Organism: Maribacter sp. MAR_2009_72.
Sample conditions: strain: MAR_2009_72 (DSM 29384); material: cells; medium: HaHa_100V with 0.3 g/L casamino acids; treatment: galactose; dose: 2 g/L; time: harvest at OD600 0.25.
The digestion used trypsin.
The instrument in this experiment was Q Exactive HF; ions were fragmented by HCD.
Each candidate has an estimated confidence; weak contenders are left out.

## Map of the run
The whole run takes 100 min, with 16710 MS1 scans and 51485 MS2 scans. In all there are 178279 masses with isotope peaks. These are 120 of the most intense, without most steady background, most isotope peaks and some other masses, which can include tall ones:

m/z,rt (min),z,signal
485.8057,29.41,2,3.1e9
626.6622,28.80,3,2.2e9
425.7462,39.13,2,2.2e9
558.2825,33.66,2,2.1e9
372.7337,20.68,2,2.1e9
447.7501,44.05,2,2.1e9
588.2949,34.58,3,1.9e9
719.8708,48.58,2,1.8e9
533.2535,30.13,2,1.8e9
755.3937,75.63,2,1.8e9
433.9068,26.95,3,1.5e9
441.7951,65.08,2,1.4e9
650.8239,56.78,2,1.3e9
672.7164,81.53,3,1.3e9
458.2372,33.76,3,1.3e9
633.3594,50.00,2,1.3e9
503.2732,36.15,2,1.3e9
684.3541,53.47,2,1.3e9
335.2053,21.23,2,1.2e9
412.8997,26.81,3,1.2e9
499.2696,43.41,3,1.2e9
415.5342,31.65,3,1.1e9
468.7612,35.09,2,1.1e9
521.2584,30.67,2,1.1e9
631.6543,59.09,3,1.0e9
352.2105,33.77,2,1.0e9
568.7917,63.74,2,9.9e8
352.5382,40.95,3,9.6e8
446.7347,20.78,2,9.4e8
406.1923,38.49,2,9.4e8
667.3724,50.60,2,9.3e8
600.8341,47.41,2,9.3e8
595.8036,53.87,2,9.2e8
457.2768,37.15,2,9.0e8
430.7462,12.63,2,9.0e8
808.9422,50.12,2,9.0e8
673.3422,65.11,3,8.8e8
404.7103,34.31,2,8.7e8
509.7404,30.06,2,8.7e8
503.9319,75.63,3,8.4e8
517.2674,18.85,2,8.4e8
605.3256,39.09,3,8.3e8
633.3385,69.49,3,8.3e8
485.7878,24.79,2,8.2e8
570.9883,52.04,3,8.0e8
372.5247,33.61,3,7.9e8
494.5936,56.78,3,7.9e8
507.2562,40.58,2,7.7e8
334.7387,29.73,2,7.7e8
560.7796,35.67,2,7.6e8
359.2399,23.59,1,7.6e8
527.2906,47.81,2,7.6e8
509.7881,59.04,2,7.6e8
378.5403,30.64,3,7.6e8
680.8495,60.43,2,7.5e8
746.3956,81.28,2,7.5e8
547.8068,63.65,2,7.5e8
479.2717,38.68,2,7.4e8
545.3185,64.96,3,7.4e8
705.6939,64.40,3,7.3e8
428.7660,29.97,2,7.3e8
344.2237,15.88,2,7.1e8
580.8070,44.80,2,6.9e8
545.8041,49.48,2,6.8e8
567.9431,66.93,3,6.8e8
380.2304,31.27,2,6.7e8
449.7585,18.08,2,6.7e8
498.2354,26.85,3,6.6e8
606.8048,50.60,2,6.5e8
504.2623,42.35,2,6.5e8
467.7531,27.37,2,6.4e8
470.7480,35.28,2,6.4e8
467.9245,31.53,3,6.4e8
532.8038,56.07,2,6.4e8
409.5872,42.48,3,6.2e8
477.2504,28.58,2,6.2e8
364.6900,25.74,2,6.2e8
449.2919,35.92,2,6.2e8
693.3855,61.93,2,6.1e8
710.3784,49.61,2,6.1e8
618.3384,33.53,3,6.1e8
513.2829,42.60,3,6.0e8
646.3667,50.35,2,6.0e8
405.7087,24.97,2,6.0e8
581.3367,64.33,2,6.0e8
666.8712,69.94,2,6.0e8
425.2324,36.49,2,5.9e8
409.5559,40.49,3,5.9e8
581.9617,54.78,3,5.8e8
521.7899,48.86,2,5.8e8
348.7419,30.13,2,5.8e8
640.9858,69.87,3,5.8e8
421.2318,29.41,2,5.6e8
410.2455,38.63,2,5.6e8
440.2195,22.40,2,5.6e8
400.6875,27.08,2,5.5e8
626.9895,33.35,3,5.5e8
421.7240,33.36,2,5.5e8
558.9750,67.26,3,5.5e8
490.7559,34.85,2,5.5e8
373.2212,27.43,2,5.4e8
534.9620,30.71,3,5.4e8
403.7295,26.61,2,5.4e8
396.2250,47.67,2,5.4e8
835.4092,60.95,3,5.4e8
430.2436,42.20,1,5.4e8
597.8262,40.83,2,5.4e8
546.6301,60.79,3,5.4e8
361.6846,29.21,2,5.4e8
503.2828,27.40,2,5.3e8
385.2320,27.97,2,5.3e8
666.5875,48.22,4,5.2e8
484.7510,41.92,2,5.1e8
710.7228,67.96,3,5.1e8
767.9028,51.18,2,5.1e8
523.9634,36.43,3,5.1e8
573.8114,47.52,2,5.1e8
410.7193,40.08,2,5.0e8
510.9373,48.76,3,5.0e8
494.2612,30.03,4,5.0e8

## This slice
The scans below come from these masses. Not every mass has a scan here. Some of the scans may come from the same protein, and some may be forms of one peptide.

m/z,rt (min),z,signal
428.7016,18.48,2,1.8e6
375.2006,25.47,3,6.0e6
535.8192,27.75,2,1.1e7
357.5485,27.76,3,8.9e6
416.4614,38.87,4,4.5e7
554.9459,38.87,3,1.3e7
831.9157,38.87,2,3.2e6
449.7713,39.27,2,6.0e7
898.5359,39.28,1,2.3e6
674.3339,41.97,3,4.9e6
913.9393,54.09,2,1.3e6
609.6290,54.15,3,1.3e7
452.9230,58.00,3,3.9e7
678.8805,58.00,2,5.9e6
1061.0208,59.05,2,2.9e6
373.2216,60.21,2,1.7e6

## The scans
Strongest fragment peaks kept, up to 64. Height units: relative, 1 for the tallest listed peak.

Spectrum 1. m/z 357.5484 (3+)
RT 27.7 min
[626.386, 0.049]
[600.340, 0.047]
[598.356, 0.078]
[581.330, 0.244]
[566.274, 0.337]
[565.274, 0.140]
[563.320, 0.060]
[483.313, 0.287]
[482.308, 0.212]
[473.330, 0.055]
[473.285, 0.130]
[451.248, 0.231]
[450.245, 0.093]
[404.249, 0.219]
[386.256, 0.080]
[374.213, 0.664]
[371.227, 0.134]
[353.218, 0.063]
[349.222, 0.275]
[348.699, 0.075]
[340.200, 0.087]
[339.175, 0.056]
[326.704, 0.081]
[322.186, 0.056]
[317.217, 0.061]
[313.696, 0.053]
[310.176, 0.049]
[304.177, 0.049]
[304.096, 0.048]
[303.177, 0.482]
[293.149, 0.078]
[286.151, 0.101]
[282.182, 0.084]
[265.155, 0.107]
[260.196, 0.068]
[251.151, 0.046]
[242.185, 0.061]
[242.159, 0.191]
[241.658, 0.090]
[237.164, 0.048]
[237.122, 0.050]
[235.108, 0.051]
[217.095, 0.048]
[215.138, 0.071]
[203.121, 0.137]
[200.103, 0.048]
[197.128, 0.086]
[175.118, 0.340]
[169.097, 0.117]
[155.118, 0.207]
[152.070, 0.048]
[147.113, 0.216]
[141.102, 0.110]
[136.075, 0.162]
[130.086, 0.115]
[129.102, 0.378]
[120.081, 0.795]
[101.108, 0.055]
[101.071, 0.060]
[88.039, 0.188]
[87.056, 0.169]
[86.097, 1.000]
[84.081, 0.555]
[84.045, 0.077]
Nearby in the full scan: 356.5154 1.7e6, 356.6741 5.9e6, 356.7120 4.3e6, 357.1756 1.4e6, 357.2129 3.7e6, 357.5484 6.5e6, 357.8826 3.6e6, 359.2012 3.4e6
Best match: KLELNVAQR - 99%
Fragment ions:
[626.386, 0.049] (n/a)
[600.340, 0.047] (n/a)
[598.356, 0.078] (b5)
[581.330, 0.244] (b5-17)
[566.274, 0.337] (n/a)
[565.274, 0.140] (n/a)
[563.320, 0.060] (n/a)
[483.313, 0.287] (n/a)
[482.308, 0.212] (n/a)
[473.330, 0.055] (n/a)
[473.285, 0.130] (y4)
[451.248, 0.231] (n/a)
[450.245, 0.093] (n/a)
[404.249, 0.219] (n/a)
[386.256, 0.080] (n/a)
[374.213, 0.664] (y3)
[371.227, 0.134] (b3)
[353.218, 0.063] (b3-18)
[349.222, 0.275] (n/a)
[348.699, 0.075] (n/a)
[340.200, 0.087] (n/a)
[339.175, 0.056] (n/a)
[326.704, 0.081] (n/a)
[322.186, 0.056] (n/a)
[317.217, 0.061] (n/a)
[313.696, 0.053] (n/a)
[310.176, 0.049] (n/a)
[304.177, 0.049] (n/a)
[304.096, 0.048] (n/a)
[303.177, 0.482] (y2)
[293.149, 0.078] (n/a)
[286.151, 0.101] (y2-17)
[282.182, 0.084] (n/a)
[265.155, 0.107] (n/a)
[260.196, 0.068] (n/a)
[251.151, 0.046] (n/a)
[242.185, 0.061] (b2)
[242.159, 0.191] (n/a)
[241.658, 0.090] (n/a)
[237.164, 0.048] (n/a)
[237.122, 0.050] (n/a)
[235.108, 0.051] (n/a)
[217.095, 0.048] (n/a)
[215.138, 0.071] (n/a)
[203.121, 0.137] (n/a)
[200.103, 0.048] (n/a)
[197.128, 0.086] (n/a)
[175.118, 0.340] (y1)
[169.097, 0.117] (n/a)
[155.118, 0.207] (n/a)
[152.070, 0.048] (n/a)
[147.113, 0.216] (n/a)
[141.102, 0.110] (n/a)
[136.075, 0.162] (n/a)
[130.086, 0.115] (n/a)
[129.102, 0.378] (n/a)
[120.081, 0.795] (n/a)
[101.108, 0.055] (a1)
[101.071, 0.060] (imm Q)
[88.039, 0.188] (n/a)
[87.056, 0.169] (imm N)
[86.097, 1.000] (imm L/I)
[84.081, 0.555] (imm K-17)
[84.045, 0.077] (imm E-18)

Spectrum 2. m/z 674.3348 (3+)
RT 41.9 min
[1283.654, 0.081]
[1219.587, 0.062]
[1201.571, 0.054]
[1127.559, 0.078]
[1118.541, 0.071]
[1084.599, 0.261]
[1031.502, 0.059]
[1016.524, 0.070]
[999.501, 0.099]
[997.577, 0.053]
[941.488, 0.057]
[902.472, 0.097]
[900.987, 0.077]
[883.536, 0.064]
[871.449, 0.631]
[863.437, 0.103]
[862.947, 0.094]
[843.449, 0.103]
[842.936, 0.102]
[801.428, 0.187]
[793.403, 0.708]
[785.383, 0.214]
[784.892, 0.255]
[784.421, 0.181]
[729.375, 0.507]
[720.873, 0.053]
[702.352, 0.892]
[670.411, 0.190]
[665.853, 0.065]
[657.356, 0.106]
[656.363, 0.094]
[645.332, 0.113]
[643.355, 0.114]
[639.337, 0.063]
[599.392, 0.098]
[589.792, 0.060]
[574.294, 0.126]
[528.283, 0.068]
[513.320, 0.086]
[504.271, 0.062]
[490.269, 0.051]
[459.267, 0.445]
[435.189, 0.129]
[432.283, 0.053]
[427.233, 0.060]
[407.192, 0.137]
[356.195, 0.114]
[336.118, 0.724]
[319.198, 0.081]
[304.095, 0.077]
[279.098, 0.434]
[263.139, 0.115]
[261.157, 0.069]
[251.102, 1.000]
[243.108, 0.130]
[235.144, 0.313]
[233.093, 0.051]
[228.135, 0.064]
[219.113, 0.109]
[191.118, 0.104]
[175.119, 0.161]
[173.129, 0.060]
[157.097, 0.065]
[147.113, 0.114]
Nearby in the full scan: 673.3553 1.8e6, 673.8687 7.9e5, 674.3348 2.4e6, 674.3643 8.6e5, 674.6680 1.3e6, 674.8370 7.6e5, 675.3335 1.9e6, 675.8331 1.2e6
Best match: DYGVQGDRINTVGADGNLR with an M+1 precursor - 99%
Fragment ions:
[1283.654, 0.081] (n/a)
[1219.587, 0.062] (b11)
[1201.571, 0.054] (b11-18)
[1127.559, 0.078] (n/a)
[1118.541, 0.071] (n/a)
[1084.599, 0.261] (n/a)
[1031.502, 0.059] (n/a)
[1016.524, 0.070] (y10)
[999.501, 0.099] (y10-17)
[997.577, 0.053] (n/a)
[941.488, 0.057] (n/a)
[902.472, 0.097] (y9)
[900.987, 0.077] (n/a)
[883.536, 0.064] (n/a)
[871.449, 0.631] (y17^2+)
[863.437, 0.103] (n/a)
[862.947, 0.094] (y17-17^2+)
[843.449, 0.103] (n/a)
[842.936, 0.102] (y16^2+)
[801.428, 0.187] (y8)
[793.403, 0.708] (y15^2+)
[785.383, 0.214] (n/a)
[784.892, 0.255] (y15-17^2+)
[784.421, 0.181] (n/a)
[729.375, 0.507] (y14^2+)
[720.873, 0.053] (y14-17^2+)
[702.352, 0.892] (y7)
[670.411, 0.190] (n/a)
[665.853, 0.065] (n/a)
[657.356, 0.106] (n/a)
[656.363, 0.094] (n/a)
[645.332, 0.113] (y6)
[643.355, 0.114] (y12^2+)
[639.337, 0.063] (n/a)
[599.392, 0.098] (n/a)
[589.792, 0.060] (n/a)
[574.294, 0.126] (y5)
[528.283, 0.068] (n/a)
[513.320, 0.086] (n/a)
[504.271, 0.062] (n/a)
[490.269, 0.051] (n/a)
[459.267, 0.445] (y4)
[435.189, 0.129] (b4)
[432.283, 0.053] (n/a)
[427.233, 0.060] (n/a)
[407.192, 0.137] (a4)
[356.195, 0.114] (n/a)
[336.118, 0.724] (b3)
[319.198, 0.081] (n/a)
[304.095, 0.077] (n/a)
[279.098, 0.434] (b2)
[263.139, 0.115] (n/a)
[261.157, 0.069] (n/a)
[251.102, 1.000] (a2)
[243.108, 0.130] (n/a)
[235.144, 0.313] (n/a)
[233.093, 0.051] (n/a)
[228.135, 0.064] (int. VQ)
[219.113, 0.109] (n/a)
[191.118, 0.104] (n/a)
[175.119, 0.161] (y1)
[173.129, 0.060] (n/a)
[157.097, 0.065] (int. GV)
[147.113, 0.114] (n/a)

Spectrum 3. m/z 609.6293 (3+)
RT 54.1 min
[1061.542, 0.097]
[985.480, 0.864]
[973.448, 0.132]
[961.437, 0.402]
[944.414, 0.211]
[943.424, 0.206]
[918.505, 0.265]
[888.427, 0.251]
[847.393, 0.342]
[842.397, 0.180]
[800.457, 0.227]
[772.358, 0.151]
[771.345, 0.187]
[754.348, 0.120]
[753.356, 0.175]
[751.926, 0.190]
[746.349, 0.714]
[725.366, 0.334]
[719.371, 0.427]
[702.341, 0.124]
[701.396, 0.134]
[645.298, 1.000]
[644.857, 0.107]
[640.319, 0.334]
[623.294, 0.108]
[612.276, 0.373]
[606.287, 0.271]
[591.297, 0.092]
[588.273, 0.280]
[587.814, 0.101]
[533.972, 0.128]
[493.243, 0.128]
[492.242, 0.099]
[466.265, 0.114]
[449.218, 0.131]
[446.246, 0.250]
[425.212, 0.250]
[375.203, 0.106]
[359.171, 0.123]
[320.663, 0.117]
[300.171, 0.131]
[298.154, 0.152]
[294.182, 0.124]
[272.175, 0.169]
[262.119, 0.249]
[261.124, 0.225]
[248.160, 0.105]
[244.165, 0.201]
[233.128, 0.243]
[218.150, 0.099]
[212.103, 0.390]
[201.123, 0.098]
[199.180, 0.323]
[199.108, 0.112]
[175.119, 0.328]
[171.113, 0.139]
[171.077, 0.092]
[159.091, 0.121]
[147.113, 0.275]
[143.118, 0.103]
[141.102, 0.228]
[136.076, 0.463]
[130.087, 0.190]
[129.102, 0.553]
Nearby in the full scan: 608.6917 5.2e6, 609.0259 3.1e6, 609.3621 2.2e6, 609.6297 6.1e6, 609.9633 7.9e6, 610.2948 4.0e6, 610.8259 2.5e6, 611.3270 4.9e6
Best match: TDKFNIFNTTGYSYR - 99%
Fragment ions:
[1061.542, 0.097] (n/a)
[985.480, 0.864] (n/a)
[973.448, 0.132] (n/a)
[961.437, 0.402] (y8)
[944.414, 0.211] (y8-17)
[943.424, 0.206] (y8-18)
[918.505, 0.265] (n/a)
[888.427, 0.251] (n/a)
[847.393, 0.342] (y7)
[842.397, 0.180] (n/a)
[800.457, 0.227] (n/a)
[772.358, 0.151] (n/a)
[771.345, 0.187] (n/a)
[754.348, 0.120] (n/a)
[753.356, 0.175] (n/a)
[751.926, 0.190] (n/a)
[746.349, 0.714] (y6)
[725.366, 0.334] (n/a)
[719.371, 0.427] (b6)
[702.341, 0.124] (b6-17)
[701.396, 0.134] (n/a)
[645.298, 1.000] (y5)
[644.857, 0.107] (n/a)
[640.319, 0.334] (n/a)
[623.294, 0.108] (n/a)
[612.276, 0.373] (n/a)
[606.287, 0.271] (b5)
[591.297, 0.092] (n/a)
[588.273, 0.280] (y4)
[587.814, 0.101] (n/a)
[533.972, 0.128] (n/a)
[493.243, 0.128] (n/a)
[492.242, 0.099] (b4)
[466.265, 0.114] (n/a)
[449.218, 0.131] (n/a)
[446.246, 0.250] (n/a)
[425.212, 0.250] (y3)
[375.203, 0.106] (int. FNI)
[359.171, 0.123] (n/a)
[320.663, 0.117] (n/a)
[300.171, 0.131] (n/a)
[298.154, 0.152] (n/a)
[294.182, 0.124] (n/a)
[272.175, 0.169] (n/a)
[262.119, 0.249] (n/a)
[261.124, 0.225] (n/a)
[248.160, 0.105] (n/a)
[244.165, 0.201] (n/a)
[233.128, 0.243] (n/a)
[218.150, 0.099] (n/a)
[212.103, 0.390] (n/a)
[201.123, 0.098] (n/a)
[199.180, 0.323] (n/a)
[199.108, 0.112] (n/a)
[175.119, 0.328] (y1)
[171.113, 0.139] (n/a)
[171.077, 0.092] (n/a)
[159.091, 0.121] (n/a)
[147.113, 0.275] (n/a)
[143.118, 0.103] (n/a)
[141.102, 0.228] (n/a)
[136.076, 0.463] (imm Y)
[130.087, 0.190] (n/a)
[129.102, 0.553] (n/a)

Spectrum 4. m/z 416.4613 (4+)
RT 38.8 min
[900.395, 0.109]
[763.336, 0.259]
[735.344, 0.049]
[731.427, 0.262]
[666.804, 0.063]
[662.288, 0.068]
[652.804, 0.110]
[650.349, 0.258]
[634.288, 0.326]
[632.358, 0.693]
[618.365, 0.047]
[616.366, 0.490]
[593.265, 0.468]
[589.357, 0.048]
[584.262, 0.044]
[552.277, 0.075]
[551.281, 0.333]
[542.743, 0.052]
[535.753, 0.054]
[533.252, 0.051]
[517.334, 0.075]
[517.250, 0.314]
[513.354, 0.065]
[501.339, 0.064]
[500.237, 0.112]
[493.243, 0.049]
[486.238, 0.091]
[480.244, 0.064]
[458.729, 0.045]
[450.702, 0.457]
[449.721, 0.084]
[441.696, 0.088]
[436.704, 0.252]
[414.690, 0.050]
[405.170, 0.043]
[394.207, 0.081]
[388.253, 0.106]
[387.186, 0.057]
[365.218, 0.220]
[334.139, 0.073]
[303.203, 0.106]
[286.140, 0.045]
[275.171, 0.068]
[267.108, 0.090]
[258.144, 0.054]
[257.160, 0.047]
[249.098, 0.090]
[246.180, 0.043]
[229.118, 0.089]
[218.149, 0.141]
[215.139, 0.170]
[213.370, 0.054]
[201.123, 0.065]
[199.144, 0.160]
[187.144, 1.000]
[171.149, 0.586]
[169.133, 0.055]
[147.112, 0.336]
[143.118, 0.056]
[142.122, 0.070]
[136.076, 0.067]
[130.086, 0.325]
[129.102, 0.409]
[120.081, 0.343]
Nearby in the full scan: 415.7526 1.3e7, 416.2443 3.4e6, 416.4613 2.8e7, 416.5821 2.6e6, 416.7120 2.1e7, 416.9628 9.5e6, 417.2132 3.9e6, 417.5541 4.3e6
Best match: ITNRFDEHVADFAK - 99%
Fragment ions:
[900.395, 0.109] (n/a)
[763.336, 0.259] (n/a)
[735.344, 0.049] (n/a)
[731.427, 0.262] (n/a)
[666.804, 0.063] (n/a)
[662.288, 0.068] (n/a)
[652.804, 0.110] (n/a)
[650.349, 0.258] (y6)
[634.288, 0.326] (n/a)
[632.358, 0.693] (n/a)
[618.365, 0.047] (n/a)
[616.366, 0.490] (n/a)
[593.265, 0.468] (n/a)
[589.357, 0.048] (n/a)
[584.262, 0.044] (n/a)
[552.277, 0.075] (n/a)
[551.281, 0.333] (y5)
[542.743, 0.052] (n/a)
[535.753, 0.054] (n/a)
[533.252, 0.051] (n/a)
[517.334, 0.075] (n/a)
[517.250, 0.314] (y13^3+)
[513.354, 0.065] (n/a)
[501.339, 0.064] (n/a)
[500.237, 0.112] (n/a)
[493.243, 0.049] (n/a)
[486.238, 0.091] (n/a)
[480.244, 0.064] (y4)
[458.729, 0.045] (y8^2+)
[450.702, 0.457] (n/a)
[449.721, 0.084] (y8-18^2+)
[441.696, 0.088] (n/a)
[436.704, 0.252] (n/a)
[414.690, 0.050] (n/a)
[405.170, 0.043] (n/a)
[394.207, 0.081] (y7^2+)
[388.253, 0.106] (n/a)
[387.186, 0.057] (n/a)
[365.218, 0.220] (y3)
[334.139, 0.073] (int. ADF)
[303.203, 0.106] (n/a)
[286.140, 0.045] (int. VAD)
[275.171, 0.068] (n/a)
[267.108, 0.090] (int. EH)
[258.144, 0.054] (n/a)
[257.160, 0.047] (n/a)
[249.098, 0.090] (int. EH-18)
[246.180, 0.043] (n/a)
[229.118, 0.089] (n/a)
[218.149, 0.141] (y2)
[215.139, 0.170] (b2)
[213.370, 0.054] (n/a)
[201.123, 0.065] (y2-17)
[199.144, 0.160] (n/a)
[187.144, 1.000] (a2)
[171.149, 0.586] (n/a)
[169.133, 0.055] (n/a)
[147.112, 0.336] (y1)
[143.118, 0.056] (n/a)
[142.122, 0.070] (n/a)
[136.076, 0.067] (n/a)
[130.086, 0.325] (y1-17)
[129.102, 0.409] (y1-18)
[120.081, 0.343] (imm F)

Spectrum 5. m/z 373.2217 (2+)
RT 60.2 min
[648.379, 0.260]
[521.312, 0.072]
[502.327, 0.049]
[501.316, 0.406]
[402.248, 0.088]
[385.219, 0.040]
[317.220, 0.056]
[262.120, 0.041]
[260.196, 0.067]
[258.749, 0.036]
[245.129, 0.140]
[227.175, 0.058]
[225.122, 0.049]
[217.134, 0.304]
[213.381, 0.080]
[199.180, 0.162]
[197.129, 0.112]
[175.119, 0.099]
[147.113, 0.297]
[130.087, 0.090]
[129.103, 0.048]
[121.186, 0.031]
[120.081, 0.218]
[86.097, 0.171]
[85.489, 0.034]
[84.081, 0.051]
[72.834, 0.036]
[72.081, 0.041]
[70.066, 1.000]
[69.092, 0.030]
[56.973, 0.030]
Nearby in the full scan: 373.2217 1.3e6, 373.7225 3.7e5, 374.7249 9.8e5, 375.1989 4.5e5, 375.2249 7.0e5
Best match: none found

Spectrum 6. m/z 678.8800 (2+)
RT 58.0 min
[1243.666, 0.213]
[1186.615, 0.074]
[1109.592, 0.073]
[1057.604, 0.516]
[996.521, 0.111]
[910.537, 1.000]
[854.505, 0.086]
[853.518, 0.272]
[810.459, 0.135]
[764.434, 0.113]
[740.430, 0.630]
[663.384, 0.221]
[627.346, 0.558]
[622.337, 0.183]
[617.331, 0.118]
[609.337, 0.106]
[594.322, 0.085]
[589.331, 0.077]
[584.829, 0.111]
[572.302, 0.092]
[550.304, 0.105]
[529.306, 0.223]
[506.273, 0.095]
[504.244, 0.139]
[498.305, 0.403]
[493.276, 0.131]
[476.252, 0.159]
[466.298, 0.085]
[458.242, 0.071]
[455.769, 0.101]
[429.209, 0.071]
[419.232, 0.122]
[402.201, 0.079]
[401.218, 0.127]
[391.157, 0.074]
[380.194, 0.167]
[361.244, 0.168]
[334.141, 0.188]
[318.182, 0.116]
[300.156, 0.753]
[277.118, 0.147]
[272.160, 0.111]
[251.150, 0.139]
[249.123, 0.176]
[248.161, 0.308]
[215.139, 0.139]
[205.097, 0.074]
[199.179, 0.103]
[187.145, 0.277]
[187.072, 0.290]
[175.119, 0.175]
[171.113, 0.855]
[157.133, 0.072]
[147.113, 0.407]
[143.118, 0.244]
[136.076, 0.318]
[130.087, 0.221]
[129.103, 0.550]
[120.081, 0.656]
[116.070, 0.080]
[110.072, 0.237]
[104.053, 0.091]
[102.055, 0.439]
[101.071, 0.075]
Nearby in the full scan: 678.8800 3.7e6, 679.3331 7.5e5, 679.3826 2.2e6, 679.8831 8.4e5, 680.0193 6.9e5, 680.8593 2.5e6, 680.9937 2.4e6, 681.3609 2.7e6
Best match: LGEFGLIEHLTK - 99%
Fragment ions:
[1243.666, 0.213] (y11)
[1186.615, 0.074] (n/a)
[1109.592, 0.073] (b10)
[1057.604, 0.516] (y9)
[996.521, 0.111] (b9)
[910.537, 1.000] (y8)
[854.505, 0.086] (n/a)
[853.518, 0.272] (y7)
[810.459, 0.135] (n/a)
[764.434, 0.113] (n/a)
[740.430, 0.630] (y6)
[663.384, 0.221] (n/a)
[627.346, 0.558] (y5)
[622.337, 0.183] (y11^2+)
[617.331, 0.118] (b6)
[609.337, 0.106] (y5-18)
[594.322, 0.085] (n/a)
[589.331, 0.077] (a6)
[584.829, 0.111] (y10-18^2+)
[572.302, 0.092] (n/a)
[550.304, 0.105] (n/a)
[529.306, 0.223] (y9^2+)
[506.273, 0.095] (n/a)
[504.244, 0.139] (b5)
[498.305, 0.403] (y4)
[493.276, 0.131] (int. LIEH)
[476.252, 0.159] (a5)
[466.298, 0.085] (n/a)
[458.242, 0.071] (n/a)
[455.769, 0.101] (y8^2+)
[429.209, 0.071] (b4-18)
[419.232, 0.122] (n/a)
[402.201, 0.079] (n/a)
[401.218, 0.127] (n/a)
[391.157, 0.074] (n/a)
[380.194, 0.167] (int. IEH)
[361.244, 0.168] (y3)
[334.141, 0.188] (int. GEF)
[318.182, 0.116] (int. FGL)
[300.156, 0.753] (b3)
[277.118, 0.147] (int. EF)
[272.160, 0.111] (a3)
[251.150, 0.139] (int. HL)
[249.123, 0.176] (int. EF-28)
[248.161, 0.308] (y2)
[215.139, 0.139] (int. LT)
[205.097, 0.074] (int. FG)
[199.179, 0.103] (n/a)
[187.145, 0.277] (int. LT-28)
[187.072, 0.290] (int. GE)
[175.119, 0.175] (n/a)
[171.113, 0.855] (b2)
[157.133, 0.072] (n/a)
[147.113, 0.407] (y1)
[143.118, 0.244] (a2)
[136.076, 0.318] (n/a)
[130.087, 0.221] (y1-17)
[129.103, 0.550] (y1-18)
[120.081, 0.656] (imm F)
[116.070, 0.080] (n/a)
[110.072, 0.237] (imm H)
[104.053, 0.091] (n/a)
[102.055, 0.439] (imm E)
[101.071, 0.075] (n/a)

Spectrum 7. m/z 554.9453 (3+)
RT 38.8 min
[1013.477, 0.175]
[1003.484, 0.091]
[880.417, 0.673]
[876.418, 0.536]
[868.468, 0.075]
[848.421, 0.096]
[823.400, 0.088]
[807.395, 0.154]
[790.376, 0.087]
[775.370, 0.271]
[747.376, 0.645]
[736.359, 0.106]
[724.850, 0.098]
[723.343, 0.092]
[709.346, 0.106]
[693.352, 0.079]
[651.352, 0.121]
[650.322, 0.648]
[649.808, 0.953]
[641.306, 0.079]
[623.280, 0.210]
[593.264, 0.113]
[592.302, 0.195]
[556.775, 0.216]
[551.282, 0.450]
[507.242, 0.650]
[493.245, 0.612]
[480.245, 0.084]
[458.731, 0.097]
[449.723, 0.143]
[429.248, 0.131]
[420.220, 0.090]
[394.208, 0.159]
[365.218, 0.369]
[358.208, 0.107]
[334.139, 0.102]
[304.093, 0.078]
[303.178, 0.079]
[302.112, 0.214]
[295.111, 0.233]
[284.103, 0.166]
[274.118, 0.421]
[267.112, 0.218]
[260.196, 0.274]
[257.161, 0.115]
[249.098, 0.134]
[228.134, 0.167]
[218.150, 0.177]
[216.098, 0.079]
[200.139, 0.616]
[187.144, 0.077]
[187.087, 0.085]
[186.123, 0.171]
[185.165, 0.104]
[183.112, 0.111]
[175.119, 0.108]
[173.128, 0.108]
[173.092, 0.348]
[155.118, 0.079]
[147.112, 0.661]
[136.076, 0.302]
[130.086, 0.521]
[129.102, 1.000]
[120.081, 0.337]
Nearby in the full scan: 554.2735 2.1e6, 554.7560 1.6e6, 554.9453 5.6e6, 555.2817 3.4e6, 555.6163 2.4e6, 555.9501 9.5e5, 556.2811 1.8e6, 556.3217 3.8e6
The same neutral mass as scan 4, at another charge and at about the same time. Recurring here: scan 4's y1, y2, y3, y4, y5, y7^2+ and y8^2+.
Best match: ITNRFDEHVADFAK - 99%
Fragment ions:
[1013.477, 0.175] (b8)
[1003.484, 0.091] (n/a)
[880.417, 0.673] (n/a)
[876.418, 0.536] (b7)
[868.468, 0.075] (n/a)
[848.421, 0.096] (a7)
[823.400, 0.088] (n/a)
[807.395, 0.154] (n/a)
[790.376, 0.087] (n/a)
[775.370, 0.271] (y13^2+)
[747.376, 0.645] (b6)
[736.359, 0.106] (n/a)
[724.850, 0.098] (y12^2+)
[723.343, 0.092] (b12^2+)
[709.346, 0.106] (n/a)
[693.352, 0.079] (n/a)
[651.352, 0.121] (n/a)
[650.322, 0.648] (n/a)
[649.808, 0.953] (b11^2+)
[641.306, 0.079] (n/a)
[623.280, 0.210] (n/a)
[593.264, 0.113] (n/a)
[592.302, 0.195] (n/a)
[556.775, 0.216] (b9^2+)
[551.282, 0.450] (y5)
[507.242, 0.650] (b8^2+)
[493.245, 0.612] (n/a)
[480.245, 0.084] (y4)
[458.731, 0.097] (y8^2+)
[449.723, 0.143] (y8-18^2+)
[429.248, 0.131] (n/a)
[420.220, 0.090] (n/a)
[394.208, 0.159] (y7^2+)
[365.218, 0.369] (y3)
[358.208, 0.107] (n/a)
[334.139, 0.102] (int. ADF)
[304.093, 0.078] (n/a)
[303.178, 0.079] (n/a)
[302.112, 0.214] (n/a)
[295.111, 0.233] (n/a)
[284.103, 0.166] (n/a)
[274.118, 0.421] (n/a)
[267.112, 0.218] (n/a)
[260.196, 0.274] (n/a)
[257.161, 0.115] (n/a)
[249.098, 0.134] (n/a)
[228.134, 0.167] (n/a)
[218.150, 0.177] (y2)
[216.098, 0.079] (int. TN)
[200.139, 0.616] (y2-18)
[187.144, 0.077] (a2)
[187.087, 0.085] (n/a)
[186.123, 0.171] (n/a)
[185.165, 0.104] (n/a)
[183.112, 0.111] (y3^2+)
[175.119, 0.108] (n/a)
[173.128, 0.108] (n/a)
[173.092, 0.348] (n/a)
[155.118, 0.079] (n/a)
[147.112, 0.661] (y1)
[136.076, 0.302] (n/a)
[130.086, 0.521] (y1-17)
[129.102, 1.000] (y1-18)
[120.081, 0.337] (imm F)
Looks chimeric with: NLGSISEMTR (2+), giving y1 175.119, b2 228.134, y5 623.280, y6 736.359, y7 823.400, y8 880.417

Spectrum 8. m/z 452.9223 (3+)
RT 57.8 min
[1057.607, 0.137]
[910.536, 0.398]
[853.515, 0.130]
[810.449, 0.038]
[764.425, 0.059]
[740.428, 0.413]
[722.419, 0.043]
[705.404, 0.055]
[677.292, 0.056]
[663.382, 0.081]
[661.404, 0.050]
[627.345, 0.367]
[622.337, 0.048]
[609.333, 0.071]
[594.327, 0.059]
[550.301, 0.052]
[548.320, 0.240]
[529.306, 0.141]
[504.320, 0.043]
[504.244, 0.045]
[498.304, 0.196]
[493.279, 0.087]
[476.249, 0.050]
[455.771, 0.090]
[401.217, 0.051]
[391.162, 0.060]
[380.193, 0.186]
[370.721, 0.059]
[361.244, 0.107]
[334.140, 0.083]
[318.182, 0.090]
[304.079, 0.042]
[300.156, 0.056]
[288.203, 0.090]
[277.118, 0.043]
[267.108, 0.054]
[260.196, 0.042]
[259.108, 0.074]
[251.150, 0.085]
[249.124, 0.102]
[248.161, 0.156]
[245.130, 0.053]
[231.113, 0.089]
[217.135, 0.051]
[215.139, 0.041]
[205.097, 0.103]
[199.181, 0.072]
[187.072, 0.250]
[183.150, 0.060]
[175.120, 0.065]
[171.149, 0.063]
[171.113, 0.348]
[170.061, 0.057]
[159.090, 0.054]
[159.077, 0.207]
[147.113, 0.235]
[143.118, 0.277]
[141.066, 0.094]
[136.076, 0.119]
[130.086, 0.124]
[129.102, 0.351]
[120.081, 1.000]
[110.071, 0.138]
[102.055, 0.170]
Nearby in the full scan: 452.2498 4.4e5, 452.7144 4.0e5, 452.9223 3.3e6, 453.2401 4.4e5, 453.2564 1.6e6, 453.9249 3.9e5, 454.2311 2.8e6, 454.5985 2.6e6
The same neutral mass as scan 6, at another charge and at about the same time. Shared peaks include scan 6's y5, y6, y7, y8, y8^2+, y9, y9^2+ and y11^2+.
Best match: LGEFGLIEHLTK - 99%
Fragment ions:
[1057.607, 0.137] (y9)
[910.536, 0.398] (y8)
[853.515, 0.130] (y7)
[810.449, 0.038] (n/a)
[764.425, 0.059] (n/a)
[740.428, 0.413] (y6)
[722.419, 0.043] (y6-18)
[705.404, 0.055] (n/a)
[677.292, 0.056] (n/a)
[663.382, 0.081] (n/a)
[661.404, 0.050] (n/a)
[627.345, 0.367] (y5)
[622.337, 0.048] (y11^2+)
[609.333, 0.071] (y5-18)
[594.327, 0.059] (n/a)
[550.301, 0.052] (n/a)
[548.320, 0.240] (n/a)
[529.306, 0.141] (y9^2+)
[504.320, 0.043] (n/a)
[504.244, 0.045] (b5)
[498.304, 0.196] (y4)
[493.279, 0.087] (int. LIEH)
[476.249, 0.050] (a5)
[455.771, 0.090] (y8^2+)
[401.217, 0.051] (n/a)
[391.162, 0.060] (int. GEFG)
[380.193, 0.186] (int. IEH)
[370.721, 0.059] (y6^2+)
[361.244, 0.107] (y3)
[334.140, 0.083] (int. GEF)
[318.182, 0.090] (int. FGL)
[304.079, 0.042] (n/a)
[300.156, 0.056] (b3)
[288.203, 0.090] (n/a)
[277.118, 0.043] (int. EF)
[267.108, 0.054] (int. EH)
[260.196, 0.042] (n/a)
[259.108, 0.074] (int. EF-18)
[251.150, 0.085] (int. HL)
[249.124, 0.102] (int. EF-28)
[248.161, 0.156] (y2)
[245.130, 0.053] (n/a)
[231.113, 0.089] (n/a)
[217.135, 0.051] (n/a)
[215.139, 0.041] (int. LT)
[205.097, 0.103] (int. FG)
[199.181, 0.072] (n/a)
[187.072, 0.250] (int. GE)
[183.150, 0.060] (n/a)
[175.120, 0.065] (n/a)
[171.149, 0.063] (n/a)
[171.113, 0.348] (b2)
[170.061, 0.057] (n/a)
[159.090, 0.054] (n/a)
[159.077, 0.207] (int. GE-28)
[147.113, 0.235] (y1)
[143.118, 0.277] (a2)
[141.066, 0.094] (n/a)
[136.076, 0.119] (n/a)
[130.086, 0.124] (y1-17)
[129.102, 0.351] (y1-18)
[120.081, 1.000] (imm F)
[110.071, 0.138] (imm H)
[102.055, 0.170] (imm E)

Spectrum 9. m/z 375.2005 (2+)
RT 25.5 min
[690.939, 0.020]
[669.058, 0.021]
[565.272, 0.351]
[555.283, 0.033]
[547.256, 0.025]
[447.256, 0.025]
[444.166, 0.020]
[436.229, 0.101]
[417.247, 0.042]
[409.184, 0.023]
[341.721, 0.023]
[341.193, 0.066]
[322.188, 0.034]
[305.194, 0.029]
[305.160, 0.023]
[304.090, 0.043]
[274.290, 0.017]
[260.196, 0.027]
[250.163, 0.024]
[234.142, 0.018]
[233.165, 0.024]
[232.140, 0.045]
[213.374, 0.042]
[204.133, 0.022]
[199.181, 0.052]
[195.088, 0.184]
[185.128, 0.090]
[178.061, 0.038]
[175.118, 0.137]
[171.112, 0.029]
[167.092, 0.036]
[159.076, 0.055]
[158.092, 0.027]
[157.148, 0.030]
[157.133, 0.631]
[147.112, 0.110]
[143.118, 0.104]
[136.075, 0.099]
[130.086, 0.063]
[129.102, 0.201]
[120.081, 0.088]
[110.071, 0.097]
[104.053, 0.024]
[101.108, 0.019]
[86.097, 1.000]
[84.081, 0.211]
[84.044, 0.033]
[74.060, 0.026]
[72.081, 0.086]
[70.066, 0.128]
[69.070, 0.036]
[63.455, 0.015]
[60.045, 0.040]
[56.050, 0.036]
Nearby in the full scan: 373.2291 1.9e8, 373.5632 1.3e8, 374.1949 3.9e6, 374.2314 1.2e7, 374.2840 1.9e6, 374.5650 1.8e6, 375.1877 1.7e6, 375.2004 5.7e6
Best match: unknown

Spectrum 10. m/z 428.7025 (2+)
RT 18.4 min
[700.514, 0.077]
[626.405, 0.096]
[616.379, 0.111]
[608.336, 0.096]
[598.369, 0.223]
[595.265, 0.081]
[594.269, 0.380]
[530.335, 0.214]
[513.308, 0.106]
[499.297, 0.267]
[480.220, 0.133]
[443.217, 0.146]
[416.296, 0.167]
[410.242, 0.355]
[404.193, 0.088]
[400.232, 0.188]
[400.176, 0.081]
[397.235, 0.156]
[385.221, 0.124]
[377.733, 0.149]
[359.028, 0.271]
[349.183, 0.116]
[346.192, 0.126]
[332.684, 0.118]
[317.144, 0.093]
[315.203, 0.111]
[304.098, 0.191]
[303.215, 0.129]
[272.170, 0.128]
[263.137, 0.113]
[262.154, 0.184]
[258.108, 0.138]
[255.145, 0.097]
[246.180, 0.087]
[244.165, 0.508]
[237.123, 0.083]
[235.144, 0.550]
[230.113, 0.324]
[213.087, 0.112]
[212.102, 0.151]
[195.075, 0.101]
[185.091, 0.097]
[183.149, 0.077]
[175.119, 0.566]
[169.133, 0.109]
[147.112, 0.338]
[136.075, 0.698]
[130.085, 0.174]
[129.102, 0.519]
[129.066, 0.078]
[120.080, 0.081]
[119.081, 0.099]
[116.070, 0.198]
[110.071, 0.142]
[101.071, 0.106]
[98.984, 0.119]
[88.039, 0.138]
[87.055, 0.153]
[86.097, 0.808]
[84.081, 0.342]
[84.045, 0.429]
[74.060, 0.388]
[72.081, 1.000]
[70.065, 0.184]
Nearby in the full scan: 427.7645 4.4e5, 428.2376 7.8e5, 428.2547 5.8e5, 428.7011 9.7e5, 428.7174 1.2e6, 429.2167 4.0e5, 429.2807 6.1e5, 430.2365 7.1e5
Best match: VYNMSSR - 99%
Fragment ions:
[700.514, 0.077] (n/a)
[626.405, 0.096] (n/a)
[616.379, 0.111] (n/a)
[608.336, 0.096] (n/a)
[598.369, 0.223] (n/a)
[595.265, 0.081] (b5)
[594.269, 0.380] (y5)
[530.335, 0.214] (n/a)
[513.308, 0.106] (n/a)
[499.297, 0.267] (n/a)
[480.220, 0.133] (y4)
[443.217, 0.146] (n/a)
[416.296, 0.167] (n/a)
[410.242, 0.355] (n/a)
[404.193, 0.088] (n/a)
[400.232, 0.188] (n/a)
[400.176, 0.081] (n/a)
[397.235, 0.156] (n/a)
[385.221, 0.124] (n/a)
[377.733, 0.149] (n/a)
[359.028, 0.271] (n/a)
[349.183, 0.116] (y3)
[346.192, 0.126] (n/a)
[332.684, 0.118] (n/a)
[317.144, 0.093] (n/a)
[315.203, 0.111] (n/a)
[304.098, 0.191] (n/a)
[303.215, 0.129] (n/a)
[272.170, 0.128] (n/a)
[263.137, 0.113] (b2)
[262.154, 0.184] (y2)
[258.108, 0.138] (n/a)
[255.145, 0.097] (n/a)
[246.180, 0.087] (n/a)
[244.165, 0.508] (n/a)
[237.123, 0.083] (n/a)
[235.144, 0.550] (a2)
[230.113, 0.324] (n/a)
[213.087, 0.112] (n/a)
[212.102, 0.151] (n/a)
[195.075, 0.101] (n/a)
[185.091, 0.097] (n/a)
[183.149, 0.077] (n/a)
[175.119, 0.566] (y1)
[169.133, 0.109] (n/a)
[147.112, 0.338] (n/a)
[136.075, 0.698] (imm Y)
[130.085, 0.174] (n/a)
[129.102, 0.519] (n/a)
[129.066, 0.078] (n/a)
[120.080, 0.081] (n/a)
[119.081, 0.099] (n/a)
[116.070, 0.198] (n/a)
[110.071, 0.142] (n/a)
[101.071, 0.106] (n/a)
[98.984, 0.119] (n/a)
[88.039, 0.138] (n/a)
[87.055, 0.153] (imm N)
[86.097, 0.808] (n/a)
[84.081, 0.342] (n/a)
[84.045, 0.429] (n/a)
[74.060, 0.388] (n/a)
[72.081, 1.000] (imm V)
[70.065, 0.184] (n/a)

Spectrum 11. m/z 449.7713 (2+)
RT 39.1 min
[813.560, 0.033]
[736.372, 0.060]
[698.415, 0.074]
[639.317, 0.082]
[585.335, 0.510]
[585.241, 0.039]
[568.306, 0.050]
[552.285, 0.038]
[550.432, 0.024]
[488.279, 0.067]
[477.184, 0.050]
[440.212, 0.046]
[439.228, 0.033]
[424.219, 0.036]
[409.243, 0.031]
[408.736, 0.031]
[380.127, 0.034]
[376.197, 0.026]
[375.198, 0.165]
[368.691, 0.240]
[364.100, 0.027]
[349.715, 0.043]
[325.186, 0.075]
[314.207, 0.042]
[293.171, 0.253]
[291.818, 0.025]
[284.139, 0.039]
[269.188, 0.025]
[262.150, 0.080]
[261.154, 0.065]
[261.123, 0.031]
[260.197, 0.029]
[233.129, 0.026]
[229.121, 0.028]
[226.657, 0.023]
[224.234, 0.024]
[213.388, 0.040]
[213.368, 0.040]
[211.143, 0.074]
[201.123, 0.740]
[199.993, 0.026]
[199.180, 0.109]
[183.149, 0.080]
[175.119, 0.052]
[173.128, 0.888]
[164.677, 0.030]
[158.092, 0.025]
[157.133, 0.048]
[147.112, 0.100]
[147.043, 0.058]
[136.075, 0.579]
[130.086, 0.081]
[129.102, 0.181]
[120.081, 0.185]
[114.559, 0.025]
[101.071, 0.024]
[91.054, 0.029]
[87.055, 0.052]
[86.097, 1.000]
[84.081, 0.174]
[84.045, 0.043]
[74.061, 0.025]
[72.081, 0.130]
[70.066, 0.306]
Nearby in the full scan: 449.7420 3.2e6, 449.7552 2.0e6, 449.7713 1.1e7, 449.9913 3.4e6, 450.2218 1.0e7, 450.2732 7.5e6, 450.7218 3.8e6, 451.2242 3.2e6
Best match: SLLPLNNK - 99%
Fragment ions:
[813.560, 0.033] (n/a)
[736.372, 0.060] (n/a)
[698.415, 0.074] (y6)
[639.317, 0.082] (n/a)
[585.335, 0.510] (y5)
[585.241, 0.039] (n/a)
[568.306, 0.050] (y5-17)
[552.285, 0.038] (n/a)
[550.432, 0.024] (n/a)
[488.279, 0.067] (y4)
[477.184, 0.050] (n/a)
[440.212, 0.046] (n/a)
[439.228, 0.033] (int. PLNN)
[424.219, 0.036] (n/a)
[409.243, 0.031] (n/a)
[408.736, 0.031] (n/a)
[380.127, 0.034] (n/a)
[376.197, 0.026] (n/a)
[375.198, 0.165] (y3)
[368.691, 0.240] (n/a)
[364.100, 0.027] (n/a)
[349.715, 0.043] (y6^2+)
[325.186, 0.075] (int. PLN)
[314.207, 0.042] (b3)
[293.171, 0.253] (y5^2+)
[291.818, 0.025] (n/a)
[284.139, 0.039] (n/a)
[269.188, 0.025] (n/a)
[262.150, 0.080] (n/a)
[261.154, 0.065] (y2)
[261.123, 0.031] (n/a)
[260.197, 0.029] (n/a)
[233.129, 0.026] (n/a)
[229.121, 0.028] (n/a)
[226.657, 0.023] (n/a)
[224.234, 0.024] (n/a)
[213.388, 0.040] (n/a)
[213.368, 0.040] (n/a)
[211.143, 0.074] (int. LP)
[201.123, 0.740] (b2)
[199.993, 0.026] (n/a)
[199.180, 0.109] (n/a)
[183.149, 0.080] (int. LP-28)
[175.119, 0.052] (n/a)
[173.128, 0.888] (a2)
[164.677, 0.030] (n/a)
[158.092, 0.025] (n/a)
[157.133, 0.048] (n/a)
[147.112, 0.100] (y1)
[147.043, 0.058] (n/a)
[136.075, 0.579] (n/a)
[130.086, 0.081] (y1-17)
[129.102, 0.181] (y1-18)
[120.081, 0.185] (n/a)
[114.559, 0.025] (n/a)
[101.071, 0.024] (n/a)
[91.054, 0.029] (n/a)
[87.055, 0.052] (imm N)
[86.097, 1.000] (imm L/I)
[84.081, 0.174] (imm K-17)
[84.045, 0.043] (n/a)
[74.061, 0.025] (n/a)
[72.081, 0.130] (n/a)
[70.066, 0.306] (imm P)

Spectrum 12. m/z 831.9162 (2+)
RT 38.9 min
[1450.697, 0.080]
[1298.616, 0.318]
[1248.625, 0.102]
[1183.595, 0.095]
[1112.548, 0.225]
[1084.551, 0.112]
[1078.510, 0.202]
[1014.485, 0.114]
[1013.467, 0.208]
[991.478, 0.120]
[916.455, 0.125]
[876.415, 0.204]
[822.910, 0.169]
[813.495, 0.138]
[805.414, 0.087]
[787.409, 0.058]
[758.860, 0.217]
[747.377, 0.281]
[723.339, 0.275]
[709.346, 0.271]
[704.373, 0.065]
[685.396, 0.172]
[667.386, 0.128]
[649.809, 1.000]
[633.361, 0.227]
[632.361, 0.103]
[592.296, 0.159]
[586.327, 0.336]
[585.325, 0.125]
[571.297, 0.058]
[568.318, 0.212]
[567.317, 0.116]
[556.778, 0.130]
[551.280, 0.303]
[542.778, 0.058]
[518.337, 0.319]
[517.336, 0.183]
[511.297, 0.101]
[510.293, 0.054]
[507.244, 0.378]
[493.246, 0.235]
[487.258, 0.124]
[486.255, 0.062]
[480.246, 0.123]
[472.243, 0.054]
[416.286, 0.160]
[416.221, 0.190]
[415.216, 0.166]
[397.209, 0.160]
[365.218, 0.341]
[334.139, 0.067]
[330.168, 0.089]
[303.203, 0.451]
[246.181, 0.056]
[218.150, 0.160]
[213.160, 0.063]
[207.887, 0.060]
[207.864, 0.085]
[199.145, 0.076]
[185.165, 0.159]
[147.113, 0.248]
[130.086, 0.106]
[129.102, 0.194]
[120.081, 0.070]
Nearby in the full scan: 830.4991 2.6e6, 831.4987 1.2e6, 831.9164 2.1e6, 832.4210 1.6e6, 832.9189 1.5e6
Same neutral mass as scan 4, in a different charge state and at about the same time. The peaks in common include that scan's y1, y2, y3, y4 and y5.
Best match: ITNRFDEHVADFAK - 99%
Fragment ions:
[1450.697, 0.080] (n/a)
[1298.616, 0.318] (b11)
[1248.625, 0.102] (n/a)
[1183.595, 0.095] (b10)
[1112.548, 0.225] (b9)
[1084.551, 0.112] (a9)
[1078.510, 0.202] (n/a)
[1014.485, 0.114] (n/a)
[1013.467, 0.208] (n/a)
[991.478, 0.120] (n/a)
[916.455, 0.125] (y8)
[876.415, 0.204] (b7)
[822.910, 0.169] (precursor-18^2+)
[813.495, 0.138] (n/a)
[805.414, 0.087] (n/a)
[787.409, 0.058] (y7)
[758.860, 0.217] (b13^2+)
[747.377, 0.281] (b6)
[723.339, 0.275] (b12^2+)
[709.346, 0.271] (n/a)
[704.373, 0.065] (n/a)
[685.396, 0.172] (n/a)
[667.386, 0.128] (n/a)
[649.809, 1.000] (b11^2+)
[633.361, 0.227] (n/a)
[632.361, 0.103] (n/a)
[592.296, 0.159] (b10^2+)
[586.327, 0.336] (n/a)
[585.325, 0.125] (n/a)
[571.297, 0.058] (n/a)
[568.318, 0.212] (n/a)
[567.317, 0.116] (n/a)
[556.778, 0.130] (b9^2+)
[551.280, 0.303] (y5)
[542.778, 0.058] (n/a)
[518.337, 0.319] (n/a)
[517.336, 0.183] (n/a)
[511.297, 0.101] (n/a)
[510.293, 0.054] (n/a)
[507.244, 0.378] (b8^2+)
[493.246, 0.235] (n/a)
[487.258, 0.124] (n/a)
[486.255, 0.062] (n/a)
[480.246, 0.123] (y4)
[472.243, 0.054] (n/a)
[416.286, 0.160] (n/a)
[416.221, 0.190] (n/a)
[415.216, 0.166] (n/a)
[397.209, 0.160] (n/a)
[365.218, 0.341] (y3)
[334.139, 0.067] (int. ADF)
[330.168, 0.089] (n/a)
[303.203, 0.451] (n/a)
[246.181, 0.056] (n/a)
[218.150, 0.160] (y2)
[213.160, 0.063] (n/a)
[207.887, 0.060] (n/a)
[207.864, 0.085] (n/a)
[199.145, 0.076] (n/a)
[185.165, 0.159] (n/a)
[147.113, 0.248] (y1)
[130.086, 0.106] (y1-17)
[129.102, 0.194] (y1-18)
[120.081, 0.070] (imm F)

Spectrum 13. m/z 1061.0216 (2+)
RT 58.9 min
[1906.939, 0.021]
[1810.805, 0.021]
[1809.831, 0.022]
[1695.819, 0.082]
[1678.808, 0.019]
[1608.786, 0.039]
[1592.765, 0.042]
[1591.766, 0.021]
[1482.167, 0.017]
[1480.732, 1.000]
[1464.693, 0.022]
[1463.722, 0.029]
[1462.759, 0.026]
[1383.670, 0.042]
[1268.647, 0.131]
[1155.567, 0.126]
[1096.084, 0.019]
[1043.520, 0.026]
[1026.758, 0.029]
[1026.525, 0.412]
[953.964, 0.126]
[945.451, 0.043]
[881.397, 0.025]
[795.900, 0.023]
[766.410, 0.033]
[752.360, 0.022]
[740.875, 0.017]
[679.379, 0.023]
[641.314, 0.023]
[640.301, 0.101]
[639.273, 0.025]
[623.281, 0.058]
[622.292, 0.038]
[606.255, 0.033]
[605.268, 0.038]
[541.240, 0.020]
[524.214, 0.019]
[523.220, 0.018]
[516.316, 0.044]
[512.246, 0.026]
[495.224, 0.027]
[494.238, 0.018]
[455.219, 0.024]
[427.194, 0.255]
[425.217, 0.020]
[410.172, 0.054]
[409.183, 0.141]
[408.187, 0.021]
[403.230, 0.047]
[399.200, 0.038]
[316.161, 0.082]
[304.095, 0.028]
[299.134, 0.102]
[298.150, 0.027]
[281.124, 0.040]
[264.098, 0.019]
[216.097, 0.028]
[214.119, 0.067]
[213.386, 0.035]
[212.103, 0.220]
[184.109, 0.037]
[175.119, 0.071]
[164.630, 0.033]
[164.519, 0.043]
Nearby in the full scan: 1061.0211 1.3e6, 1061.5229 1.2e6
Best match: VNPNSQPDLEPYSYIVER with an M+1 precursor - 99%
Fragment ions:
[1906.939, 0.021] (y16)
[1810.805, 0.021] (n/a)
[1809.831, 0.022] (n/a)
[1695.819, 0.082] (y14)
[1678.808, 0.019] (y14-17)
[1608.786, 0.039] (y13)
[1592.765, 0.042] (y13-17 isotope)
[1591.766, 0.021] (y13-17)
[1482.167, 0.017] (n/a)
[1480.732, 1.000] (y12)
[1464.693, 0.022] (n/a)
[1463.722, 0.029] (y12-17)
[1462.759, 0.026] (n/a)
[1383.670, 0.042] (y11)
[1268.647, 0.131] (y10)
[1155.567, 0.126] (y9)
[1096.084, 0.019] (n/a)
[1043.520, 0.026] (n/a)
[1026.758, 0.029] (n/a)
[1026.525, 0.412] (y8)
[953.964, 0.126] (y16^2+)
[945.451, 0.043] (y16-17^2+)
[881.397, 0.025] (n/a)
[795.900, 0.023] (y13-18^2+)
[766.410, 0.033] (y6)
[752.360, 0.022] (n/a)
[740.875, 0.017] (y12^2+)
[679.379, 0.023] (y5)
[641.314, 0.023] (n/a)
[640.301, 0.101] (b6)
[639.273, 0.025] (int. PNSQPD)
[623.281, 0.058] (b6-17)
[622.292, 0.038] (b6-18)
[606.255, 0.033] (n/a)
[605.268, 0.038] (n/a)
[541.240, 0.020] (n/a)
[524.214, 0.019] (n/a)
[523.220, 0.018] (n/a)
[516.316, 0.044] (y4)
[512.246, 0.026] (b5)
[495.224, 0.027] (b5-17)
[494.238, 0.018] (b5-18)
[455.219, 0.024] (n/a)
[427.194, 0.255] (int. PNSQ)
[425.217, 0.020] (b4)
[410.172, 0.054] (n/a)
[409.183, 0.141] (n/a)
[408.187, 0.021] (b4-17)
[403.230, 0.047] (y3)
[399.200, 0.038] (n/a)
[316.161, 0.082] (n/a)
[304.095, 0.028] (n/a)
[299.134, 0.102] (int. PNS)
[298.150, 0.027] (n/a)
[281.124, 0.040] (int. PNS-18)
[264.098, 0.019] (n/a)
[216.097, 0.028] (int. SQ)
[214.119, 0.067] (b2)
[213.386, 0.035] (n/a)
[212.103, 0.220] (int. NP)
[184.109, 0.037] (int. NP-28)
[175.119, 0.071] (y1)
[164.630, 0.033] (n/a)
[164.519, 0.043] (n/a)

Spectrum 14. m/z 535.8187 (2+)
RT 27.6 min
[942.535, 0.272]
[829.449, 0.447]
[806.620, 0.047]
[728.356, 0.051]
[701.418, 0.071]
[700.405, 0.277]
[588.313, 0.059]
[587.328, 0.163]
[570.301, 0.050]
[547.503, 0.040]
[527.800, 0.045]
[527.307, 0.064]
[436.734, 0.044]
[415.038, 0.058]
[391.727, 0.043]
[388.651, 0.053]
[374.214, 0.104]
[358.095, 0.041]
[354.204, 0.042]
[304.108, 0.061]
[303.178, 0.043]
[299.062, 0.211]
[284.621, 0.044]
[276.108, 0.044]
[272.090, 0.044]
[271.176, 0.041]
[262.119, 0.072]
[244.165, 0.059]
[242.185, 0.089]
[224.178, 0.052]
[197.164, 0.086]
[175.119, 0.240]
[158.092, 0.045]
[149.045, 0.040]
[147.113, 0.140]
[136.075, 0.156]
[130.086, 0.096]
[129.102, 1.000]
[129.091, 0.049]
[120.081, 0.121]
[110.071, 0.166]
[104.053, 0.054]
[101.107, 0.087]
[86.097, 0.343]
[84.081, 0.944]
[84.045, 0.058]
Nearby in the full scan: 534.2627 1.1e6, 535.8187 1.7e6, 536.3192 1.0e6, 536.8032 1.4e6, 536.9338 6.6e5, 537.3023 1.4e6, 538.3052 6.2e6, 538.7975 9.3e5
Same neutral mass as scan 1, at another charge and at about the same time. The peaks in common include that scan's b2, y1, y2 and y3.
Best match: KLELNVAQR - 99%
Fragment ions:
[942.535, 0.272] (y8)
[829.449, 0.447] (y7)
[806.620, 0.047] (n/a)
[728.356, 0.051] (n/a)
[701.418, 0.071] (n/a)
[700.405, 0.277] (y6)
[588.313, 0.059] (n/a)
[587.328, 0.163] (y5)
[570.301, 0.050] (y5-17)
[547.503, 0.040] (n/a)
[527.800, 0.045] (n/a)
[527.307, 0.064] (precursor-17^2+)
[436.734, 0.044] (n/a)
[415.038, 0.058] (n/a)
[391.727, 0.043] (n/a)
[388.651, 0.053] (n/a)
[374.214, 0.104] (y3)
[358.095, 0.041] (n/a)
[354.204, 0.042] (b3-17)
[304.108, 0.061] (n/a)
[303.178, 0.043] (y2)
[299.062, 0.211] (n/a)
[284.621, 0.044] (n/a)
[276.108, 0.044] (n/a)
[272.090, 0.044] (n/a)
[271.176, 0.041] (n/a)
[262.119, 0.072] (n/a)
[244.165, 0.059] (n/a)
[242.185, 0.089] (b2)
[224.178, 0.052] (b2-18)
[197.164, 0.086] (n/a)
[175.119, 0.240] (y1)
[158.092, 0.045] (y1-17)
[149.045, 0.040] (n/a)
[147.113, 0.140] (n/a)
[136.075, 0.156] (n/a)
[130.086, 0.096] (n/a)
[129.102, 1.000] (n/a)
[129.091, 0.049] (n/a)
[120.081, 0.121] (n/a)
[110.071, 0.166] (n/a)
[104.053, 0.054] (n/a)
[101.107, 0.087] (a1)
[86.097, 0.343] (imm L/I)
[84.081, 0.944] (imm K-17)
[84.045, 0.058] (imm E-18)

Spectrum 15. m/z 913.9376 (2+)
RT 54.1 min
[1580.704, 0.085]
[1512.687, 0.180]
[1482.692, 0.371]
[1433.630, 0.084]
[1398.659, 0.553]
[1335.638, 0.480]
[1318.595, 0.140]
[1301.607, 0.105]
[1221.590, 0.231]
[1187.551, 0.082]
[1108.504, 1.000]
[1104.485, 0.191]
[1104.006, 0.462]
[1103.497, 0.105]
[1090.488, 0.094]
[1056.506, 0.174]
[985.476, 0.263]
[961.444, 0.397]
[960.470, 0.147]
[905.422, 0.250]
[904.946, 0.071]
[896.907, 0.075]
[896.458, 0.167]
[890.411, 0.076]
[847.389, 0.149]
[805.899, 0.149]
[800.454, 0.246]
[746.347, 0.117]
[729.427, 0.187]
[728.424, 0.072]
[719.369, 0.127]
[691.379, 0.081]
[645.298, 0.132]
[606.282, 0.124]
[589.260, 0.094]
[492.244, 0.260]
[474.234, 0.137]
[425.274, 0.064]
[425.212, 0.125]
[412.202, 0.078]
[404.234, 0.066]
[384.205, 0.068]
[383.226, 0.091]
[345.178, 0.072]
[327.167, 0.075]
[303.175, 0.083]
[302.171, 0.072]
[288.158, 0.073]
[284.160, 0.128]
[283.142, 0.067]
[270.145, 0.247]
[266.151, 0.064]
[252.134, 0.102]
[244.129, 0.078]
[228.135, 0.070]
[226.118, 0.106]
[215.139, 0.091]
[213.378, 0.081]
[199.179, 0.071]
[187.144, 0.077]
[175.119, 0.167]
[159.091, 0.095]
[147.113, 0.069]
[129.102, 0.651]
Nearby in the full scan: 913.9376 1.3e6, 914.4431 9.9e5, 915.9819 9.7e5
Same neutral mass as scan 3, at another charge and at about the same time. The peaks in common include that scan's b5, b6, y1, y3, y5, y6, y7 and y8.
Best match: TDKFNIFNTTGYSYR - 99%
Fragment ions:
[1580.704, 0.085] (n/a)
[1512.687, 0.180] (n/a)
[1482.692, 0.371] (y12)
[1433.630, 0.084] (n/a)
[1398.659, 0.553] (n/a)
[1335.638, 0.480] (y11)
[1318.595, 0.140] (y11-17)
[1301.607, 0.105] (n/a)
[1221.590, 0.231] (y10)
[1187.551, 0.082] (n/a)
[1108.504, 1.000] (y9)
[1104.485, 0.191] (n/a)
[1104.006, 0.462] (n/a)
[1103.497, 0.105] (n/a)
[1090.488, 0.094] (y9-18)
[1056.506, 0.174] (n/a)
[985.476, 0.263] (n/a)
[961.444, 0.397] (y8)
[960.470, 0.147] (n/a)
[905.422, 0.250] (precursor-17^2+)
[904.946, 0.071] (precursor-18^2+)
[896.907, 0.075] (n/a)
[896.458, 0.167] (n/a)
[890.411, 0.076] (n/a)
[847.389, 0.149] (y7)
[805.899, 0.149] (y13^2+)
[800.454, 0.246] (n/a)
[746.347, 0.117] (y6)
[729.427, 0.187] (n/a)
[728.424, 0.072] (n/a)
[719.369, 0.127] (b6)
[691.379, 0.081] (a6)
[645.298, 0.132] (y5)
[606.282, 0.124] (b5)
[589.260, 0.094] (b5-17)
[492.244, 0.260] (b4)
[474.234, 0.137] (b4-18)
[425.274, 0.064] (n/a)
[425.212, 0.125] (y3)
[412.202, 0.078] (n/a)
[404.234, 0.066] (n/a)
[384.205, 0.068] (n/a)
[383.226, 0.091] (n/a)
[345.178, 0.072] (b3)
[327.167, 0.075] (b3-18)
[303.175, 0.083] (n/a)
[302.171, 0.072] (n/a)
[288.158, 0.073] (n/a)
[284.160, 0.128] (n/a)
[283.142, 0.067] (n/a)
[270.145, 0.247] (n/a)
[266.151, 0.064] (n/a)
[252.134, 0.102] (n/a)
[244.129, 0.078] (int. DK)
[228.135, 0.070] (int. NI)
[226.118, 0.106] (n/a)
[215.139, 0.091] (n/a)
[213.378, 0.081] (n/a)
[199.179, 0.071] (n/a)
[187.144, 0.077] (n/a)
[175.119, 0.167] (y1)
[159.091, 0.095] (n/a)
[147.113, 0.069] (n/a)
[129.102, 0.651] (n/a)

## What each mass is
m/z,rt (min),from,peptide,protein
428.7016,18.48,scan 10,VYNMSSR,-
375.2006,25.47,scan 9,unlabelled,-
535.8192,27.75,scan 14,KLELNVAQR,-
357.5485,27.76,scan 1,KLELNVAQR,-
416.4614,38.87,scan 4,ITNRFDEHVADFAK,-
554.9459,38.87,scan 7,ITNRFDEHVADFAK,-
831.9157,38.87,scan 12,ITNRFDEHVADFAK,-
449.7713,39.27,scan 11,SLLPLNNK,-
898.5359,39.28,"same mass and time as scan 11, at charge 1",SLLPLNNK,-
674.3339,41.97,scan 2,DYGVQGDRINTVGADGNLR with an M+1 precursor,-
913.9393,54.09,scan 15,TDKFNIFNTTGYSYR,-
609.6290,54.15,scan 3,TDKFNIFNTTGYSYR,-
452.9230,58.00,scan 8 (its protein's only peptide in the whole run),LGEFGLIEHLTK,thiL (rests on one peptide)
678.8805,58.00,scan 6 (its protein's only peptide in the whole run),LGEFGLIEHLTK,thiL (rests on one peptide)
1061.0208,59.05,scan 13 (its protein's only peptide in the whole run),VNPNSQPDLEPYSYIVER with an M+1 precursor,thiL (rests on one peptide)
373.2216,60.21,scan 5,unlabelled,-

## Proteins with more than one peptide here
- Scans 6, 8 and 13: 2 peptides of Thiamine-monophosphate kinase (thiL, A0A1H4LCJ3, Maribacter dokdonensis). These scans cover residues 15-26 and 195-212 of its 347 residues.